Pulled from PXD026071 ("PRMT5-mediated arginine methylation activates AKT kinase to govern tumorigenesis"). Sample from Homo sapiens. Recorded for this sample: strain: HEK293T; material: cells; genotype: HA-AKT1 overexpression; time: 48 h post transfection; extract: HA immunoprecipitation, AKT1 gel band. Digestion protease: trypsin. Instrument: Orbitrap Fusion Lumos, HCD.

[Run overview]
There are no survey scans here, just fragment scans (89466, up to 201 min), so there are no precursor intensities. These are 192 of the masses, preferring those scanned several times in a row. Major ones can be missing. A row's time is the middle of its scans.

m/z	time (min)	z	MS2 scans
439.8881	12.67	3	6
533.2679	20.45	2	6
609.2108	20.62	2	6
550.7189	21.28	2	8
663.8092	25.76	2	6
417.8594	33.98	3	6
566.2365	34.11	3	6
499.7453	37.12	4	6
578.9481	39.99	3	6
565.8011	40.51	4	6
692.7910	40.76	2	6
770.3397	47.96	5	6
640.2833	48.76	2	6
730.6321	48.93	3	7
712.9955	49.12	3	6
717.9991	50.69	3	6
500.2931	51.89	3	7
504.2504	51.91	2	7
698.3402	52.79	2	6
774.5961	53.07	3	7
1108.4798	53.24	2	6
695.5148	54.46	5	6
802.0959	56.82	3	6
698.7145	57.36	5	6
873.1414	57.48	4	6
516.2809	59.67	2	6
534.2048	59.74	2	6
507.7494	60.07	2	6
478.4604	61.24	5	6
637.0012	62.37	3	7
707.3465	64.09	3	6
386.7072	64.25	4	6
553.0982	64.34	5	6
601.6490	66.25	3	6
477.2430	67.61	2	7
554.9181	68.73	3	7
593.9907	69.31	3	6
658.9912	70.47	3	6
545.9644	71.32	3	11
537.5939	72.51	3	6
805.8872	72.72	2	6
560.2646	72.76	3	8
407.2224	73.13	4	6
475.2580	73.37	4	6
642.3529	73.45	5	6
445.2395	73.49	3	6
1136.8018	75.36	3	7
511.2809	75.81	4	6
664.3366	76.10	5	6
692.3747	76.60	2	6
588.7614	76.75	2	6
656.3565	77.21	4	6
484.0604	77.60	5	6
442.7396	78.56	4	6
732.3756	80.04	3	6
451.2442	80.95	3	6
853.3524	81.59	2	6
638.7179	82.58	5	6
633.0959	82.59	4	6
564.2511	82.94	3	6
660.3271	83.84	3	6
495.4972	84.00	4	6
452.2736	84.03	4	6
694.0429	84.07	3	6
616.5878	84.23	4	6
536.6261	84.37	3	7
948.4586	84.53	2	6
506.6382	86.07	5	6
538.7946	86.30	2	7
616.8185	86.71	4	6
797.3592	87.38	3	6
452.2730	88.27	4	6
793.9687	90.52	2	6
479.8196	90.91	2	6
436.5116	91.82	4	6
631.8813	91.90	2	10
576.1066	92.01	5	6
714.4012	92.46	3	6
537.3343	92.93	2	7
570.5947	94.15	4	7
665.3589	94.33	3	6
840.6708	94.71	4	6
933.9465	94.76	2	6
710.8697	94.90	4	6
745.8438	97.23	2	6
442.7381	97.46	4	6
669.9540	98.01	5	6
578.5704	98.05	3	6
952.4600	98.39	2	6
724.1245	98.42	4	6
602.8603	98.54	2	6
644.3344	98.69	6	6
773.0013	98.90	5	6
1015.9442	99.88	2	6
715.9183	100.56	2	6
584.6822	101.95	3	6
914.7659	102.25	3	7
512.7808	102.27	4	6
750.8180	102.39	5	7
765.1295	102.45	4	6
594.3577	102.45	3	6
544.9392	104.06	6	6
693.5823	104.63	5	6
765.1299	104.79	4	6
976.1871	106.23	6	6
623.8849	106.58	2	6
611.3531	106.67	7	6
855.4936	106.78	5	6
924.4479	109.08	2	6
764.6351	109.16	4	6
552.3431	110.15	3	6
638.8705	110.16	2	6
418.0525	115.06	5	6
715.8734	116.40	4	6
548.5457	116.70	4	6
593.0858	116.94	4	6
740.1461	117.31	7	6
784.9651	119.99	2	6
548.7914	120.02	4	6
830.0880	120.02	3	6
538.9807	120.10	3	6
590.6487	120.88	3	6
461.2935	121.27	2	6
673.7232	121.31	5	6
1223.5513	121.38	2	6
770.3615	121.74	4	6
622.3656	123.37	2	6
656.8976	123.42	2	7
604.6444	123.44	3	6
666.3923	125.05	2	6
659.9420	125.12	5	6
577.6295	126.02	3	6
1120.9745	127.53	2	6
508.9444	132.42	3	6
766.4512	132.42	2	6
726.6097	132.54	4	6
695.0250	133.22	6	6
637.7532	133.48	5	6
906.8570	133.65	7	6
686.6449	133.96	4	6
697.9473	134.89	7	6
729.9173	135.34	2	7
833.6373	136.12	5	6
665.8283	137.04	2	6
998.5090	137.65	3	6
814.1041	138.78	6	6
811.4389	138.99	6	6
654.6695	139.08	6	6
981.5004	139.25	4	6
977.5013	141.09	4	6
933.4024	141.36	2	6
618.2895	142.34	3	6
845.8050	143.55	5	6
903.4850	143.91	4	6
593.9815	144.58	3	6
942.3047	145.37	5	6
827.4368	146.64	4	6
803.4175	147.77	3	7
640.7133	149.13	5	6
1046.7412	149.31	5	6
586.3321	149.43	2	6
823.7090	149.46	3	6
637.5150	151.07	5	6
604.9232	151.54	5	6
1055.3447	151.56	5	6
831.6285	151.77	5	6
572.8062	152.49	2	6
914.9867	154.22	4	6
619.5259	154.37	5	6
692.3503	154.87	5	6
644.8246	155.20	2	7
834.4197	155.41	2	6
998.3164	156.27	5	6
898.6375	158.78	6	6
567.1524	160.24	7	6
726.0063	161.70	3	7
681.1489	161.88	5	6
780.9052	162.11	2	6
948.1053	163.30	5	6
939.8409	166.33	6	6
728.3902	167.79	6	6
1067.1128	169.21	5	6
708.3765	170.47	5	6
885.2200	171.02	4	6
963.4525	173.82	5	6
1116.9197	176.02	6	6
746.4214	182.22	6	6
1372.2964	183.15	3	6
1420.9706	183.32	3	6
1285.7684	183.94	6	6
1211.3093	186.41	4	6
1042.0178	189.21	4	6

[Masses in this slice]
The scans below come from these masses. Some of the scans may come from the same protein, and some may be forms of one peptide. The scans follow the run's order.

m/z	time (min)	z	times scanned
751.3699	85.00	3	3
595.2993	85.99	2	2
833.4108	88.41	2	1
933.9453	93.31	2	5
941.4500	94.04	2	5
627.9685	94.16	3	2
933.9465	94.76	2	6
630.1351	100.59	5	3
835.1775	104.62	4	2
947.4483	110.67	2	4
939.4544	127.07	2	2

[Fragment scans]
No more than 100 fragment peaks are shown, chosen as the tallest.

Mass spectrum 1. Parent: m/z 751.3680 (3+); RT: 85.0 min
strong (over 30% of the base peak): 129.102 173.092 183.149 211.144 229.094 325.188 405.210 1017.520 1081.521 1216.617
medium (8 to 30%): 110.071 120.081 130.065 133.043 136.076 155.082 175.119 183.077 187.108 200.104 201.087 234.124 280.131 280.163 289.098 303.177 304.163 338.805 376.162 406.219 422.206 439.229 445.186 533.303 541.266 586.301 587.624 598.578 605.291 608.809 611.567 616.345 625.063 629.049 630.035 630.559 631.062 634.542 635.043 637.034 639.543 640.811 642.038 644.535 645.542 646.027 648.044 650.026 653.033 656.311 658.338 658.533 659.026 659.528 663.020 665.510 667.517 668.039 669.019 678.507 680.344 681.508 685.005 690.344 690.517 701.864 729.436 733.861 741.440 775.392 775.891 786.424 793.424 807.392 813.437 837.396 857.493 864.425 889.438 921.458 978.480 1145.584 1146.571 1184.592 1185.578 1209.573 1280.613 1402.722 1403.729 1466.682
Match: EAPLNNFSVAQC(+57.02)QLM(+15.99)KTER
Estimated confidence: 0.99
Not ruled out: none close
Source protein: RAC-alpha serine/threonine-protein kinase (AKT1, P31749)
Fragment matches: y1 (175.119) | y2 (304.163) | y3 (405.210) | y4 (533.303) | y5 (680.344) | y6 (793.424) | y8 (1081.521) | y8++ (541.266) | y9 (1209.573) | y9++ (605.291) | y10 (1280.613) | y10++ (640.811) | y11++ (690.344) | y12++ (733.861) | y13++ (807.392) | y14++ (864.425) | b2 (201.087) | y5-CH4SO (616.345) | y8-CH4SO (1017.520) | y9-CH4SO (1145.584) | y10-CH4SO (1216.617) | y10-CH4SO++ (608.809) | y12-CH4SO (1402.722) | y12-CH4SO++ (701.864) | y13-CH4SO++ (775.392) | b2-H2O (183.077) | b3-H2O (280.131) | a2 (173.092) | internal-PLN (325.188) | internal-NNF (376.162) | internal-PLNN (439.229) | internal-PLNNF (586.301) | F immonium (120.081) | C(cam) immonium (133.043) | y13-CH4SO++ iso1 (775.891) | y12-CH4SO iso1 (1403.729)

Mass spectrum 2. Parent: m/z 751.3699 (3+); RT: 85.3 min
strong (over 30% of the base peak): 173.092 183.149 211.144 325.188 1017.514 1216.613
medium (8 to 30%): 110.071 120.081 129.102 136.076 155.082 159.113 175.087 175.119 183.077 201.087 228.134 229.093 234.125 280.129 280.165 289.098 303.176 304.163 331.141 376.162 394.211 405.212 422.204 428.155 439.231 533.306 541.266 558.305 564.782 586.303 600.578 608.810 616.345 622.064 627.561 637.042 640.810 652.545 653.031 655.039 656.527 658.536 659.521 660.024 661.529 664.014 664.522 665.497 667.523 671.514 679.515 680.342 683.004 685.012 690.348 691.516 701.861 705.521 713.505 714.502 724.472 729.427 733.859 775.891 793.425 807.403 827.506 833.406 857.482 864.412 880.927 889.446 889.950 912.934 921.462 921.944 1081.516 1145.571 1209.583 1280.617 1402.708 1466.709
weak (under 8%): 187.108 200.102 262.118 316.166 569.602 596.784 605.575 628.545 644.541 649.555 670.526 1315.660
The same precursor as scan 1 and at about the same time. Recurring here: scan 1's y8++, y9, y10, y10++, y11++, y12++, y13++ and y14++.
Match: EAPLNNFSVAQC(+57.02)QLM(+15.99)KTER
Estimated confidence: 0.99
Not ruled out: none close
Source protein: RAC-alpha serine/threonine-protein kinase (AKT1, P31749)
Fragment matches: y1 (175.119) | y2 (304.163) | y3 (405.212) | y4 (533.306) | y5 (680.342) | y6 (793.425) | y8 (1081.516) | y8++ (541.266) | y9 (1209.583) | y10 (1280.617) | y10++ (640.810) | y11++ (690.348) | y12 (1466.709) | y12++ (733.859) | y13++ (807.403) | y14++ (864.412) | b2 (201.087) | y5-CH4SO (616.345) | y6-CH4SO (729.427) | y7-CH4SO (857.482) | y9-CH4SO (1145.571) | y9-NH3++ (596.784) | y10-CH4SO (1216.613) | y10-CH4SO++ (608.810) | y12-CH4SO (1402.708) | y12-CH4SO++ (701.861) | y15-NH3++ (912.934) | y17-H2O++ (1017.514) | b2-H2O (183.077) | b3-H2O (280.129) | a2 (173.092) | internal-PLN (325.188) | internal-NNF (376.162) | internal-PLNN (439.231) | internal-PLNNF (586.303) | F immonium (120.081)

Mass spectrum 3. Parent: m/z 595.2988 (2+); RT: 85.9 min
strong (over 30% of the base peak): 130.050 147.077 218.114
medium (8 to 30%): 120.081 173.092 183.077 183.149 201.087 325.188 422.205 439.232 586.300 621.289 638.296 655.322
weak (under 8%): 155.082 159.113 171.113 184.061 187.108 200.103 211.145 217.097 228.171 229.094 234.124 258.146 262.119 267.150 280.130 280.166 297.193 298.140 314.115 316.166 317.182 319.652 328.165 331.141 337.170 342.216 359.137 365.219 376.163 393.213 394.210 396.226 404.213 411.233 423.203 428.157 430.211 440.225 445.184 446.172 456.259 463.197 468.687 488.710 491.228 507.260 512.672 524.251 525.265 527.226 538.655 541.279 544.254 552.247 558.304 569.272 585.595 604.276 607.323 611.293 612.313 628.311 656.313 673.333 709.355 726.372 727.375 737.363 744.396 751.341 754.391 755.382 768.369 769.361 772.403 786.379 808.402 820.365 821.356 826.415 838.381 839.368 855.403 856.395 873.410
Compared with scan 1, this peptide measures about 1062.50 Da lighter. Recurring here: scan 1's b2. Shifted by that mass: scan 1's y9 to 147.077 (y1 here), y10 to 218.114 (y2 here).
Match: EAPLNNFSVAQ
Estimated confidence: 0.99
Not ruled out: none close
Source protein: RAC-alpha serine/threonine-protein kinase (AKT1, P31749)
Fragment matches: y1 (147.077) | y2 (218.114) | y3 (317.182) | y4 (404.213) | b2 (201.087) | b3 (298.140) | b5 (525.265) | b7 (786.379) | b8 (873.410) | y1-NH3 (130.050) | y2-H2O (200.103) | b2-H2O (183.077) | b3-H2O (280.130) | b4-H2O (393.213) | b5-H2O (507.260) | b7-H2O (768.369) | b8-H2O (855.403) | a2 (173.092) | internal-SV-CO (159.113) | internal-VA (171.113) | internal-PL-CO (183.149) | internal-SV (187.108) | internal-PL (211.145) | internal-NN (229.094) | internal-NF-CO (234.124) | internal-SVA (258.146) | internal-NF (262.119) | internal-PLN (325.188) | internal-NNF (376.163) | internal-APLN (396.226) | internal-PLNN (439.232) | internal-NNFS (463.197) | internal-PLNNF (586.300) | internal-PLNNFS (673.333) | F immonium (120.081)

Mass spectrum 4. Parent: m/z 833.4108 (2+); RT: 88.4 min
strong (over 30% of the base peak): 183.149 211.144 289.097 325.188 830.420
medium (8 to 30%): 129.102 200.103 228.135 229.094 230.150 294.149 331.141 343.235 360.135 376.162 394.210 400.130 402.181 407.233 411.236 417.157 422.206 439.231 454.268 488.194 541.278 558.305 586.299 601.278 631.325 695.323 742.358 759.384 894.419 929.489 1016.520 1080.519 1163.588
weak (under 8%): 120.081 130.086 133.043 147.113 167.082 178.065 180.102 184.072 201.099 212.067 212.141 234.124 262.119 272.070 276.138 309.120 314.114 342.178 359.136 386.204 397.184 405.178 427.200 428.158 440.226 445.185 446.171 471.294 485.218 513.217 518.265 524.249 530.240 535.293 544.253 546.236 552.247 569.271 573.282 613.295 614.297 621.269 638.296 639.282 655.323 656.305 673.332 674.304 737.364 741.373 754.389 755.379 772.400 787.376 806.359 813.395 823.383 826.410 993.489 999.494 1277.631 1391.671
Match: PLNNFSVAQC(+57.02)QLM(+15.99)K
Estimated confidence: 0.99
Not ruled out: none close
Source protein: RAC-alpha serine/threonine-protein kinase (AKT1, P31749)
Fragment matches: y1 (147.113) | y2 (294.149) | y3 (407.233) | y4 (535.293) | y5 (695.323) | y6 (823.383) | y7 (894.419) | y8 (993.489) | y9 (1080.519) | y10++ (614.297) | b2 (211.144) | b3 (325.188) | b4 (439.231) | b5 (586.299) | b6 (673.332) | b7 (772.400) | y1-H2O (129.102) | y1-NH3 (130.086) | y2-CH4SO (230.150) | y2-H2O (276.138) | y3-CH4SO (343.235) | y4-CH4SO (471.294) | y4-NH3 (518.265) | y5-CH4SO (631.325) | y6-CH4SO (759.384) | y6-NH3 (806.359) | y7-CH4SO (830.420) | y8-CH4SO (929.489) | y9-CH4SO (1016.520) | y10-CH4SO (1163.588) | y11-CH4SO (1277.631) | y12-CH4SO (1391.671) | b4-NH3 (422.206) | b5-NH3 (569.271) | b6-H2O (655.323) | b6-NH3 (656.305) | b7-H2O (754.389) | b7-NH3 (755.379) | b8-NH3 (826.410) | a2 (183.149) | a4 (411.236) | a5 (558.305) | internal-AQ (200.103) | internal-NN-CO (201.099) | internal-LN (228.135) | internal-NN (229.094) | internal-NF-CO (234.124) | internal-NF (262.119) | internal-QC(+57.02) (289.097) | internal-LNN (342.178) | internal-AQC(+57.02) (360.135) | internal-NNF (376.162) | internal-SVAQ (386.204) | internal-C(+57.02)QL (402.181) | internal-QC(+57.02)Q (417.157) | internal-AQC(+57.02)Q (488.194) | internal-QC(+57.02)QL (530.240) | F immonium (120.081) | C(cam) immonium (133.043)

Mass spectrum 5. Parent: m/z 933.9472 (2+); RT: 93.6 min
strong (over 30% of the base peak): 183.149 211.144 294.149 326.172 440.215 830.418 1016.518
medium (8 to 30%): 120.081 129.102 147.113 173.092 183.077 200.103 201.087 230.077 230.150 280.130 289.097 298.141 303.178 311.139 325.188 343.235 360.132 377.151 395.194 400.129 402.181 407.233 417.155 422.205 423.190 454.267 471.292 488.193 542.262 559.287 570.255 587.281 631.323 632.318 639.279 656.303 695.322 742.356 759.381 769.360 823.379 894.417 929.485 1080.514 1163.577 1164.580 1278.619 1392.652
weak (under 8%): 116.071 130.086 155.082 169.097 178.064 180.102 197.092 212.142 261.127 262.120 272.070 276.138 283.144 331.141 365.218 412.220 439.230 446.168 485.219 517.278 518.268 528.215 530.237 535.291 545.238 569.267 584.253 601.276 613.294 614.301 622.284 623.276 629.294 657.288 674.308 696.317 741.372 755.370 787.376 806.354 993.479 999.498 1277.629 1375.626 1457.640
Against scan 4, this peptide measures about 201.07 Da heavier. The peaks in common include scan 4's y3, y4, y5, y6, y7, y8, y9 and y10++.
Match: EAPLN(+0.98)NFSVAQC(+57.02)QLM(+15.99)K
Estimated confidence: 0.65
Not ruled out: EAPLNN(+0.98)FSVAQC(+57.02)QLM(+15.99)K 0.30
Source protein: RAC-alpha serine/threonine-protein kinase (AKT1, P31749)
Fragment matches, taking the likeliest candidate: y1 (147.113) | y2 (294.149) | y3 (407.233) | y4 (535.291) | y5 (695.322) | y6 (823.379) | y7 (894.417) | y8 (993.479) | y9 (1080.514) | y10++ (614.301) | b2 (201.087) | b3 (298.141) | y1-H2O (129.102) | y1-NH3 (130.086) | y2-CH4SO (230.150) | y2-H2O (276.138) | y3-CH4SO (343.235) | y4-CH4SO (471.292) | y4-H2O (517.278) | y4-NH3 (518.268) | y5-CH4SO (631.323) | y6-CH4SO (759.381) | y6-NH3 (806.354) | y7-CH4SO (830.418) | y8-CH4SO (929.485) | y9-CH4SO (1016.518) | y11-CH4SO (1277.629) | y12-CH4SO (1392.652) | b2-H2O (183.077) | b3-H2O (280.130) | b6-H2O (622.284) | a2 (173.092) | internal-PLN(+0.98) (326.172) | internal-AQC(+57.02) (360.132) | internal-C(+57.02)QL (402.181) | internal-QC(+57.02)Q (417.155) | internal-PLN(+0.98)N (440.215) | internal-AQC(+57.02)Q (488.193) | internal-QC(+57.02)QL (530.237) | internal-PLN(+0.98)NF (587.281) | F immonium (120.081)

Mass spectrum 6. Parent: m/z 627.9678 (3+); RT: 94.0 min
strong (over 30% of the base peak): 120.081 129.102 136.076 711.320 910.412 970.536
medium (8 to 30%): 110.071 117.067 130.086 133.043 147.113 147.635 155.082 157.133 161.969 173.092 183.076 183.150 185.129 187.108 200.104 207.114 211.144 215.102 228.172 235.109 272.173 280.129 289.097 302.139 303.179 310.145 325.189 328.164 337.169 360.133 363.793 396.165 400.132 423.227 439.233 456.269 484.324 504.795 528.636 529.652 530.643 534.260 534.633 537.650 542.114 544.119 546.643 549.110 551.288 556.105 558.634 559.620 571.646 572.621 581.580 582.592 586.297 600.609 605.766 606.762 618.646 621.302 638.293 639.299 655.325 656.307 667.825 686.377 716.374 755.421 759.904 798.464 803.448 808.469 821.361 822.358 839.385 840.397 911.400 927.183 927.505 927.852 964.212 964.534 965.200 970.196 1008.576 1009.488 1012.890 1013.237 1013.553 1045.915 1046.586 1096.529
Relative to scan 3, the neutral mass is about 692.30 Da heavier. Moved by the same mass: that scan's y1 to 839.385 (y6 here), y2 to 910.412 (y7 here), y3 to 1009.488 (y8 here), y4 to 1096.529 (y9 here).
Match: EAPLNNFSVAQC(+57.02)QLM(+31.99)K
Estimated confidence: 0.90
Not ruled out: none close
Source protein: RAC-alpha serine/threonine-protein kinase (AKT1, P31749)
Fragment matches: y1 (147.113) | y2 (310.145) | y3 (423.227) | y4 (551.288) | y5 (711.320) | y6 (839.385) | y7 (910.412) | y8 (1009.488) | y9 (1096.529) | b6 (639.299) | y1-H2O (129.102) | y1-NH3 (130.086) | y4-NH3 (534.260) | y6-NH3 (822.358) | b2-H2O (183.076) | b3-H2O (280.129) | b6-H2O (621.302) | a2 (173.092) | internal-PLN (325.189) | internal-AQC(+57.02) (360.133) | internal-PLNN (439.233) | internal-PLNNF (586.297) | F immonium (120.081) | C(cam) immonium (133.043)

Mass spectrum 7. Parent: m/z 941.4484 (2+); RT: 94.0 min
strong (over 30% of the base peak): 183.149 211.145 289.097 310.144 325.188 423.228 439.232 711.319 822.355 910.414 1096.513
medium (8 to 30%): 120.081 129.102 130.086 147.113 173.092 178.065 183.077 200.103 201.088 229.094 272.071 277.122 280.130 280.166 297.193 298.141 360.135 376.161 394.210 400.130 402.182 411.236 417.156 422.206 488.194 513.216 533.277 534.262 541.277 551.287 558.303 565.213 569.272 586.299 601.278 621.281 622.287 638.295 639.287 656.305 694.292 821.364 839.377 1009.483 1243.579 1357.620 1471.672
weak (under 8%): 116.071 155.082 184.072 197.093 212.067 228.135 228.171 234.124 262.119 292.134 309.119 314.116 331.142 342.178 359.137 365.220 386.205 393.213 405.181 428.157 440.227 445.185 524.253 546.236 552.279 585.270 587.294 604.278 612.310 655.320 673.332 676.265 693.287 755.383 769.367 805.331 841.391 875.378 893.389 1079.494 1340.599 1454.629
Same neutral mass as scan 6, at another charge and at about the same time. Shared peaks include that scan's y2, y3, y4, y5, y6, y7, y8 and y9.
Match: EAPLNNFSVAQC(+57.02)QLM(+31.99)K
Estimated confidence: 0.90
Not ruled out: none close
Source protein: RAC-alpha serine/threonine-protein kinase (AKT1, P31749)
Fragment matches: y1 (147.113) | y2 (310.144) | y3 (423.228) | y4 (551.287) | y5 (711.319) | y6 (839.377) | y7 (910.414) | y8 (1009.483) | y9 (1096.513) | y10 (1243.579) | y11 (1357.620) | y12 (1471.672) | b2 (201.088) | b3 (298.141) | y1-H2O (129.102) | y1-NH3 (130.086) | y2-H2O (292.134) | y4-H2O (533.277) | y4-NH3 (534.262) | y5-NH3 (694.292) | y6-NH3 (822.355) | y7-NH3 (893.389) | y9-NH3 (1079.494) | y11-NH3 (1340.599) | b2-H2O (183.077) | b3-H2O (280.130) | b4-H2O (393.213) | a2 (173.092) | internal-PL-CO (183.149) | internal-AQ (200.103) | internal-PL (211.145) | internal-LN (228.135) | internal-NN (229.094) | internal-NF-CO (234.124) | internal-NF (262.119) | internal-LM(+31.99) (277.122) | internal-QC(+57.02) (289.097) | internal-PLN (325.188) | internal-LNN (342.178) | internal-AQC(+57.02) (360.135) | internal-NNF (376.161) | internal-SVAQ (386.205) | internal-C(+57.02)QL (402.182) | internal-QLM(+31.99) (405.181) | internal-QC(+57.02)Q (417.156) | internal-PLNN (439.232) | internal-AQC(+57.02)Q (488.194) | internal-C(+57.02)QLM(+31.99) (565.213) | internal-PLNNF (586.299) | internal-PLNNFS (673.332) | F immonium (120.081)

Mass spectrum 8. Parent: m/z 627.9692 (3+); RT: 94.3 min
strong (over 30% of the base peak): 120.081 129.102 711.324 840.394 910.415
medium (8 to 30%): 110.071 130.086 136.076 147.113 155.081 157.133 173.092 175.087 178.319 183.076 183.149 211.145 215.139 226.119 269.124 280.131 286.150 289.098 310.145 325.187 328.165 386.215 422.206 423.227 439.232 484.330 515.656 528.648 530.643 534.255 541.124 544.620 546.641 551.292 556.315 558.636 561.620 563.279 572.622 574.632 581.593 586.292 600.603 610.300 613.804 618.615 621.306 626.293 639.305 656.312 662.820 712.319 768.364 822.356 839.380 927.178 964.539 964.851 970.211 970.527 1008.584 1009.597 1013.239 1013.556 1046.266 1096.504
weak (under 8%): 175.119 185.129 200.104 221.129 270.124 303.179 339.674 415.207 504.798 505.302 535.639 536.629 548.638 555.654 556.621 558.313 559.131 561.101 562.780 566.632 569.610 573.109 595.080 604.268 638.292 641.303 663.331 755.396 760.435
The same neutral mass as scan 7, at another charge and at about the same time. The peaks in common include that scan's y1, y2, y3, y4, y5, y6, y7 and y9.
Match: EAPLNNFSVAQC(+57.02)QLM(+31.99)K
Estimated confidence: 0.90
Not ruled out: none close
Source protein: RAC-alpha serine/threonine-protein kinase (AKT1, P31749)
Fragment matches: y1 (147.113) | y2 (310.145) | y3 (423.227) | y4 (551.292) | y5 (711.324) | y6 (839.380) | y7 (910.415) | y9 (1096.504) | b6 (639.305) | y1-H2O (129.102) | y1-NH3 (130.086) | y4-NH3 (534.255) | y6-NH3 (822.356) | b2-H2O (183.076) | b3-H2O (280.131) | b6-H2O (621.306) | b7-H2O (768.364) | a2 (173.092) | internal-PLN (325.187) | internal-PLNN (439.232) | F immonium (120.081)

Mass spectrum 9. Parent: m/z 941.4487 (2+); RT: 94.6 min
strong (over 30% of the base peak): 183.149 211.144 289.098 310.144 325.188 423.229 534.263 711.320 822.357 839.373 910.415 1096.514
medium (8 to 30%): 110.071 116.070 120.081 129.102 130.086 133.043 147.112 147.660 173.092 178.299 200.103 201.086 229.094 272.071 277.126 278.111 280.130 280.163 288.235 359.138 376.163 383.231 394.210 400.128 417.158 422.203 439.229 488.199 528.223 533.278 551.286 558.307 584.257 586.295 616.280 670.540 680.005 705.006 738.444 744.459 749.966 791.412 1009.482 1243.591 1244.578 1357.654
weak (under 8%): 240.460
The same precursor as scan 7. The peaks in common include scan 7's y3, y4, y5, y6, y7, y8, y9 and y10.
Match: EAPLNNFSVAQC(+57.02)QLM(+31.99)K
Estimated confidence: 0.90
Not ruled out: none close
Source protein: RAC-alpha serine/threonine-protein kinase (AKT1, P31749)
Fragment matches: y1 (147.112) | y2 (310.144) | y3 (423.229) | y4 (551.286) | y5 (711.320) | y6 (839.373) | y7 (910.415) | y8 (1009.482) | y9 (1096.514) | y10 (1243.591) | b2 (201.086) | y1-H2O (129.102) | y1-NH3 (130.086) | y4-H2O (533.278) | y4-NH3 (534.263) | y6-NH3 (822.357) | b3-H2O (280.130) | a2 (173.092) | internal-PL-CO (183.149) | internal-AQ (200.103) | internal-PL (211.144) | internal-NN (229.094) | internal-QC(+57.02) (289.098) | internal-PLN (325.188) | internal-NNF (376.163) | internal-QC(+57.02)Q (417.158) | internal-PLNN (439.229) | internal-PLNNF (586.295) | F immonium (120.081) | C(cam) immonium (133.043)

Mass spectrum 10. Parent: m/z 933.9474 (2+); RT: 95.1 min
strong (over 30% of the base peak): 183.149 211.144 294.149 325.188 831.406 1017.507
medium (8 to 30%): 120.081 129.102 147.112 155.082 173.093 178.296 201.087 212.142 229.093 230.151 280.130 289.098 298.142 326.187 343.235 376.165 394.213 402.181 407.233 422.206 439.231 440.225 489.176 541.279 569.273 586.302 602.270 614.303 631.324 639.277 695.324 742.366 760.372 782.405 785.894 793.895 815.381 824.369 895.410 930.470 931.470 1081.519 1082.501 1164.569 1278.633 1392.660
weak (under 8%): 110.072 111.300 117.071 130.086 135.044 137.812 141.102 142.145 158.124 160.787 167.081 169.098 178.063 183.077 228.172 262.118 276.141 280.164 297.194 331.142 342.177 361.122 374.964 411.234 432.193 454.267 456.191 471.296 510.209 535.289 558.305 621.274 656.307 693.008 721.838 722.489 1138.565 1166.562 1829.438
Relative to scan 4, this peptide measures about 201.07 Da heavier. Shared peaks include scan 4's y1, y2, y3, y4 and y5.
Match: EAPLNNFSVAQ(+0.98)C(+57.02)QLM(+15.99)K
Estimated confidence: 0.99
Not ruled out: none close
Source protein: RAC-alpha serine/threonine-protein kinase (AKT1, P31749)
Fragment matches: y1 (147.112) | y2 (294.149) | y3 (407.233) | y4 (535.289) | y5 (695.324) | y6 (824.369) | y7 (895.410) | y9 (1081.519) | b2 (201.087) | b3 (298.142) | y1-H2O (129.102) | y1-NH3 (130.086) | y2-CH4SO (230.151) | y2-H2O (276.141) | y3-CH4SO (343.235) | y4-CH4SO (471.296) | y5-CH4SO (631.324) | y6-CH4SO (760.372) | y7-CH4SO (831.406) | y8-CH4SO (930.470) | y9-CH4SO (1017.507) | y10-CH4SO (1164.569) | y12-CH4SO (1392.660) | b2-H2O (183.077) | b3-H2O (280.130) | a2 (173.093) | F immonium (120.081) | y8-CH4SO iso1 (931.470)

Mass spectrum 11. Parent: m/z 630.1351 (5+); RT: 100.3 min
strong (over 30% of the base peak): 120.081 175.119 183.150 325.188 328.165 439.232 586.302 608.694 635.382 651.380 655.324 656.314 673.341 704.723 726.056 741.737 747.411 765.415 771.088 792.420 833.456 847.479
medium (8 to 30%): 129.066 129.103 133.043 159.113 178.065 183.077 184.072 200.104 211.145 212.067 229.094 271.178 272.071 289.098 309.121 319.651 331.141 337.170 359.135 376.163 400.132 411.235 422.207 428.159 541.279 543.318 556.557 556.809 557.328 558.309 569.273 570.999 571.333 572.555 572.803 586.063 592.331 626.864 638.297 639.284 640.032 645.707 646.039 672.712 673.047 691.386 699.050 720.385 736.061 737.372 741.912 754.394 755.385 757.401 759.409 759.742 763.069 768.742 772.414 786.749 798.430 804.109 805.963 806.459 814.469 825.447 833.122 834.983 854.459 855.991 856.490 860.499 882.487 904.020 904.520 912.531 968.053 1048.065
Against scan 4, this peptide measures about 1480.83 Da heavier. Shared peaks include scan 4's b2, b3, b4 and b5.
Match: PLNNFSVAQC(+57.02)QLM(+15.99)KTERPRPNTFIIR
Estimated confidence: 0.99
Not ruled out: none close
Source protein: RAC-alpha serine/threonine-protein kinase (AKT1, P31749)
Fragment matches: y1 (175.119) | y7 (860.499) | y9++ (557.328) | y10++ (635.382) | y13++ (814.469) | y13+++ (543.318) | y14+++ (592.331) | y16+++ (672.712) | y17+++ (726.056) | y18+++ (768.742) | y19+++ (792.420) | y20+++ (825.447) | y21+++ (854.459) | b2 (211.145) | b3 (325.188) | b4 (439.232) | b5 (586.302) | y2-NH3 (271.178) | y10-NH3++ (626.864) | y11-NH3++ (691.386) | y12-NH3++ (741.912) | y13-NH3++ (805.963) | b4-NH3 (422.207) | b5-NH3 (569.273) | b6-H2O (655.324) | b7-H2O (754.394) | a2 (183.150) | a4 (411.235) | a5 (558.309) | internal-NNF (376.163) | F immonium (120.081) | C(cam) immonium (133.043) | y16+++ iso1 (673.047) | y13-NH3++ iso1 (806.459)

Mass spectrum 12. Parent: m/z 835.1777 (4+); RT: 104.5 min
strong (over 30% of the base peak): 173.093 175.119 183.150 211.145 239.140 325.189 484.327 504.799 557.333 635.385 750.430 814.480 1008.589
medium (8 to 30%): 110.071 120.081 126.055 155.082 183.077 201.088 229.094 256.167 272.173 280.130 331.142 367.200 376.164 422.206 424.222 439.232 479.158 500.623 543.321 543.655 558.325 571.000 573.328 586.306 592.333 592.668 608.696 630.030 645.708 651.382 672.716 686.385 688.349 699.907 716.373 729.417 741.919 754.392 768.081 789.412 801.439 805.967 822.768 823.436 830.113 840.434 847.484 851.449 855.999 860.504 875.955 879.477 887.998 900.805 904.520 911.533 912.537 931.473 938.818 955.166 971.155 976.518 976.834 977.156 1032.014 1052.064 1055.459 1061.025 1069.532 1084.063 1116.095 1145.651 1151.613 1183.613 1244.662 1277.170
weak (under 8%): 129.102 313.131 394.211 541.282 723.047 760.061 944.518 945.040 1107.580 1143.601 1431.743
Relative to scan 11, this peptide measures about 191.04 Da heavier. Recurring here: that scan's y1, y7, y9++, y10++, y13++, y13+++, y14+++ and y16+++.
Match: EAPLNNFSVAQC(+47.98)QLM(+15.99)KTERPRPNTFIIR
Estimated confidence: 0.85
Not ruled out: something else 0.15
Source protein: RAC-alpha serine/threonine-protein kinase (AKT1, P31749)
Fragment matches: y1 (175.119) | y7 (860.504) | y9++ (557.333) | y10++ (635.385) | y11++ (699.907) | y12++ (750.430) | y12+++ (500.623) | y13++ (814.480) | y13+++ (543.321) | y14++ (887.998) | y14+++ (592.333) | y15+++ (630.030) | y16+++ (672.716) | y17++ (1084.063) | y17+++ (723.047) | y19++ (1183.613) | y19+++ (789.412) | y21+++ (851.449) | b2 (201.088) | y12-NH3++ (741.919) | y13-NH3++ (805.967) | y14-CH4SO++ (855.999) | y14-NH3++ (879.477) | y17-CH4SO++ (1052.064) | y19-CH4SO++ (1151.613) | b2-H2O (183.077) | b3-H2O (280.130) | a2 (173.093) | internal-PLN (325.189) | internal-NNF (376.164) | internal-PLNN (439.232) | internal-AQC(+47.98)Q (479.158) | internal-PLNNF (586.306) | F immonium (120.081) | y13+++ iso1 (543.655) | y14+++ iso1 (592.668)

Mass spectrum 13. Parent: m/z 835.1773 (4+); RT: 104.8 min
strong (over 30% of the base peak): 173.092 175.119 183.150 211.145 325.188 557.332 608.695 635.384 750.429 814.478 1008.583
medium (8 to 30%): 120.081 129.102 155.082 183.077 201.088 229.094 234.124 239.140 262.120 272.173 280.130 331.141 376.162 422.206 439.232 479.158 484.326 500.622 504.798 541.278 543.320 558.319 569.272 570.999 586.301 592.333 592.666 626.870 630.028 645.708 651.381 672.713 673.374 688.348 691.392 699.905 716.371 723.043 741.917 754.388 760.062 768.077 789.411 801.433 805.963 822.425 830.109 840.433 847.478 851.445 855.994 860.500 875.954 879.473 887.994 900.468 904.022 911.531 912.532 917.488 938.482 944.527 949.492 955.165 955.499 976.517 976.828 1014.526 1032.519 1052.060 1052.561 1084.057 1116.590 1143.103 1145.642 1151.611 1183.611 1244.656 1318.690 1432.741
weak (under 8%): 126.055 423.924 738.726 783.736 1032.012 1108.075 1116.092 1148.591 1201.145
Same precursor as scan 12 and at about the same time. Shared peaks include scan 12's y14+++, y15+++, y16+++, y17++, y17+++, y19++, y19+++ and y21+++.
Match: EAPLNNFSVAQC(+47.98)QLM(+15.99)KTERPRPNTFIIR
Estimated confidence: 0.90
Not ruled out: none close
Source protein: RAC-alpha serine/threonine-protein kinase (AKT1, P31749)
Fragment matches: y1 (175.119) | y7 (860.500) | y9++ (557.332) | y10++ (635.384) | y10+++ (423.924) | y11++ (699.905) | y12++ (750.429) | y12+++ (500.622) | y13++ (814.478) | y13+++ (543.320) | y14++ (887.994) | y14+++ (592.333) | y15+++ (630.028) | y16+++ (672.713) | y17++ (1084.057) | y17+++ (723.043) | y19++ (1183.611) | y19+++ (789.411) | y21+++ (851.445) | y22+++ (900.468) | y23+++ (938.482) | b2 (201.088) | y10-NH3++ (626.870) | y11-NH3++ (691.392) | y12-NH3++ (741.917) | y13-NH3++ (805.963) | y14-CH4SO++ (855.994) | y14-NH3++ (879.473) | y17-CH4SO++ (1052.060) | y19-CH4SO++ (1151.611) | b2-H2O (183.077) | b3-H2O (280.130) | a2 (173.092) | internal-PLN (325.188) | internal-NNF (376.162) | internal-PLNN (439.232) | internal-AQC(+47.98)Q (479.158) | internal-PLNNF (586.301) | F immonium (120.081) | y14+++ iso1 (592.666) | y17-CH4SO++ iso1 (1052.561)

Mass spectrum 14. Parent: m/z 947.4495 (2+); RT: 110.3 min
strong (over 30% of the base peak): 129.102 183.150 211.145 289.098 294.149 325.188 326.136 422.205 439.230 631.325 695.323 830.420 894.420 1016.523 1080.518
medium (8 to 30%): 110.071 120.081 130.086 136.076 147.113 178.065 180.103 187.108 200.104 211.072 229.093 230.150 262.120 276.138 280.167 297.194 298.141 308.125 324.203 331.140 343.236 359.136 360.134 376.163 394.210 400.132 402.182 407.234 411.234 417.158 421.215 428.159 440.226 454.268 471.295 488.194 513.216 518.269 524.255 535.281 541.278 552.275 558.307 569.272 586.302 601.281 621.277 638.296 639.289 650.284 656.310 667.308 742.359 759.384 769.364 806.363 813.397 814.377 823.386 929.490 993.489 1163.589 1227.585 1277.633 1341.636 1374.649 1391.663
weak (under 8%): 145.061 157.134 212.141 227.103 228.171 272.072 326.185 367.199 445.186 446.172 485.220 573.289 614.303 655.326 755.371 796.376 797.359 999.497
Relative to scan 10, the neutral mass is about 27.00 Da heavier. Recurring here: that scan's y1, y2, y3 and y5.
Match: (+27.99)-EAPLNNFSVAQC(+57.02)QLM(+15.99)K
Estimated confidence: 0.80
Not ruled out: something else 0.20
Source protein: RAC-alpha serine/threonine-protein kinase (AKT1, P31749), if the peptide is right
Fragment matches: y1 (147.113) | y2 (294.149) | y3 (407.234) | y5 (695.323) | y6 (823.386) | y7 (894.420) | y8 (993.489) | y9 (1080.518) | y10 (1227.585) | y10++ (614.303) | y11 (1341.636) | b3 (326.136) | b6 (667.308) | b7 (814.377) | y1-H2O (129.102) | y1-NH3 (130.086) | y2-CH4SO (230.150) | y2-H2O (276.138) | y3-CH4SO (343.236) | y4-CH4SO (471.295) | y4-NH3 (518.269) | y5-CH4SO (631.325) | y6-CH4SO (759.384) | y6-NH3 (806.363) | y7-CH4SO (830.420) | y8-CH4SO (929.490) | y9-CH4SO (1016.523) | y10-CH4SO (1163.589) | y11-CH4SO (1277.633) | b2-H2O (211.072) | b3-H2O (308.125) | b4-H2O (421.215) | b6-NH3 (650.284) | b7-NH3 (797.359) | a3 (298.141) | internal-PLN (325.188) | internal-AQC(+57.02) (360.134) | internal-NNF (376.163) | internal-C(+57.02)QL (402.182) | internal-QC(+57.02)Q (417.158) | internal-PLNN (439.230) | internal-AQC(+57.02)Q (488.194) | internal-PLNNF (586.302) | F immonium (120.081)

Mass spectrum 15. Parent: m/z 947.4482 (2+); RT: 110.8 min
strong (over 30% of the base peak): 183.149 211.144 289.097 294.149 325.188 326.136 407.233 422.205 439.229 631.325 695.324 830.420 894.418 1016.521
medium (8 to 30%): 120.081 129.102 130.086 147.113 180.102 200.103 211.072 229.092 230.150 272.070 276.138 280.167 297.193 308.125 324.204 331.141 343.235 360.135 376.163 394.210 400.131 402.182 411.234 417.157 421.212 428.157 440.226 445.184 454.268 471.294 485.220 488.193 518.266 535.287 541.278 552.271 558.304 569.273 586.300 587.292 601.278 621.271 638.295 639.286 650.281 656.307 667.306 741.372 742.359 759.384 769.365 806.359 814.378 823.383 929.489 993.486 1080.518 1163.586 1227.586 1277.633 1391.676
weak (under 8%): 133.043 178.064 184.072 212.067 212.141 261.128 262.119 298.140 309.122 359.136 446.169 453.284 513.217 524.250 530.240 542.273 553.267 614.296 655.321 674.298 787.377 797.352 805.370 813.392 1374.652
Against scan 10, this peptide measures about 27.00 Da heavier. Recurring here: that scan's y1, y2, y3, y4 and y5.
Match: (+27.99)-EAPLNNFSVAQC(+57.02)QLM(+15.99)K
Estimated confidence: 0.80
Not ruled out: something else 0.20
Source protein: RAC-alpha serine/threonine-protein kinase (AKT1, P31749), if the peptide is right
Fragment matches: y1 (147.113) | y2 (294.149) | y3 (407.233) | y4 (535.287) | y5 (695.324) | y6 (823.383) | y7 (894.418) | y8 (993.486) | y9 (1080.518) | y10 (1227.586) | y10++ (614.296) | b3 (326.136) | b5 (553.267) | b6 (667.306) | b7 (814.378) | y1-H2O (129.102) | y1-NH3 (130.086) | y2-CH4SO (230.150) | y2-H2O (276.138) | y3-CH4SO (343.235) | y4-CH4SO (471.294) | y4-NH3 (518.266) | y5-CH4SO (631.325) | y6-CH4SO (759.384) | y6-NH3 (806.359) | y7-CH4SO (830.420) | y8-CH4SO (929.489) | y9-CH4SO (1016.521) | y10-CH4SO (1163.586) | y11-CH4SO (1277.633) | y12-CH4SO (1391.676) | b2-H2O (211.072) | b3-H2O (308.125) | b4-H2O (421.212) | b6-NH3 (650.281) | b7-NH3 (797.352) | a3 (298.140) | internal-PLN (325.188) | internal-AQC(+57.02) (360.135) | internal-NNF (376.163) | internal-C(+57.02)QL (402.182) | internal-QC(+57.02)Q (417.157) | internal-PLNN (439.229) | internal-AQC(+57.02)Q (488.193) | internal-QC(+57.02)QL (530.240) | internal-PLNNF (586.300) | F immonium (120.081) | C(cam) immonium (133.043)

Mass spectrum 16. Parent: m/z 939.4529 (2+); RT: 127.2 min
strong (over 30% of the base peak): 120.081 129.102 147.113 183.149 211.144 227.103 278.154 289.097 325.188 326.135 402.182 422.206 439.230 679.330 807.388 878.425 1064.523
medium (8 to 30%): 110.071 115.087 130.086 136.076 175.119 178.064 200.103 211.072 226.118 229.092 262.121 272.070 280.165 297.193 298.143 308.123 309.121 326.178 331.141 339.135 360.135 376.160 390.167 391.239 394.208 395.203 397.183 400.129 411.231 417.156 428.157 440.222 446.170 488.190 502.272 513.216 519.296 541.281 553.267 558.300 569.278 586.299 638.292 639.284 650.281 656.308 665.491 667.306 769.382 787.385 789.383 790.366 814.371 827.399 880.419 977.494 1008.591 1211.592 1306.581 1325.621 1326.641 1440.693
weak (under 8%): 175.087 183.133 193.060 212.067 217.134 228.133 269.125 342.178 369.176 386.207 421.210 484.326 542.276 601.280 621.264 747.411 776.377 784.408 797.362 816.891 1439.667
Match: (+27.99)-EAPLNNFSVAQC(+57.02)QLMK
Estimated confidence: 0.75
Not ruled out: something else 0.25
Source protein: RAC-alpha serine/threonine-protein kinase (AKT1, P31749), if the peptide is right
Fragment matches: y1 (147.113) | y2 (278.154) | y3 (391.239) | y4 (519.296) | y5 (679.330) | y6 (807.388) | y7 (878.425) | y8 (977.494) | y9 (1064.523) | y10 (1211.592) | y11 (1325.621) | y12 (1439.667) | b3 (326.135) | b5 (553.267) | b6 (667.306) | b7 (814.371) | y1-H2O (129.102) | y1-NH3 (130.086) | y4-NH3 (502.272) | y6-NH3 (790.366) | y14-NH3++ (816.891) | b2-H2O (211.072) | b3-H2O (308.123) | b4-H2O (421.210) | b6-NH3 (650.281) | a3 (298.143) | internal-PLN (325.188) | internal-LNN (342.178) | internal-AQC(+57.02) (360.135) | internal-NNF (376.160) | internal-SVAQ (386.207) | internal-C(+57.02)QL (402.182) | internal-QC(+57.02)Q (417.156) | internal-PLNN (439.230) | internal-AQC(+57.02)Q (488.190) | internal-PLNNF (586.299) | F immonium (120.081)

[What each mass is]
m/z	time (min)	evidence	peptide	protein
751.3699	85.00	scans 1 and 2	EAPLNNFSVAQC(+57.02)QLM(+15.99)KTER	AKT1
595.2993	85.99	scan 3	EAPLNNFSVAQ	AKT1
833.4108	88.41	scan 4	PLNNFSVAQC(+57.02)QLM(+15.99)K	AKT1
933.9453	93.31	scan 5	EAPLN(+0.98)NFSVAQC(+57.02)QLM(+15.99)K (site uncertain)	AKT1
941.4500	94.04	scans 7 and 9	EAPLNNFSVAQC(+57.02)QLM(+31.99)K	AKT1
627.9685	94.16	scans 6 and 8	EAPLNNFSVAQC(+57.02)QLM(+31.99)K	AKT1
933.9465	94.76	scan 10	EAPLNNFSVAQ(+0.98)C(+57.02)QLM(+15.99)K	AKT1
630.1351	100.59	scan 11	PLNNFSVAQC(+57.02)QLM(+15.99)KTERPRPNTFIIR	AKT1
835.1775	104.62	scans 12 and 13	EAPLNNFSVAQC(+47.98)QLM(+15.99)KTERPRPNTFIIR	AKT1
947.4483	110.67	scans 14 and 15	(+27.99)-EAPLNNFSVAQC(+57.02)QLM(+15.99)K (uncertain)	AKT1, if the peptide is right
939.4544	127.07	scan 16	(+27.99)-EAPLNNFSVAQC(+57.02)QLMK (uncertain)	AKT1, if the peptide is right

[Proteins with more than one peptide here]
- Scans 1, 2, 3, 4, 5, 6, 7, 8, 9, 10, 11, 12 and 13: 6 peptides of RAC-alpha serine/threonine-protein kinase (AKT1, P31749). These scans cover residues 49-76 of its 480 residues. Scans 14, 15 and 16 may belong here too.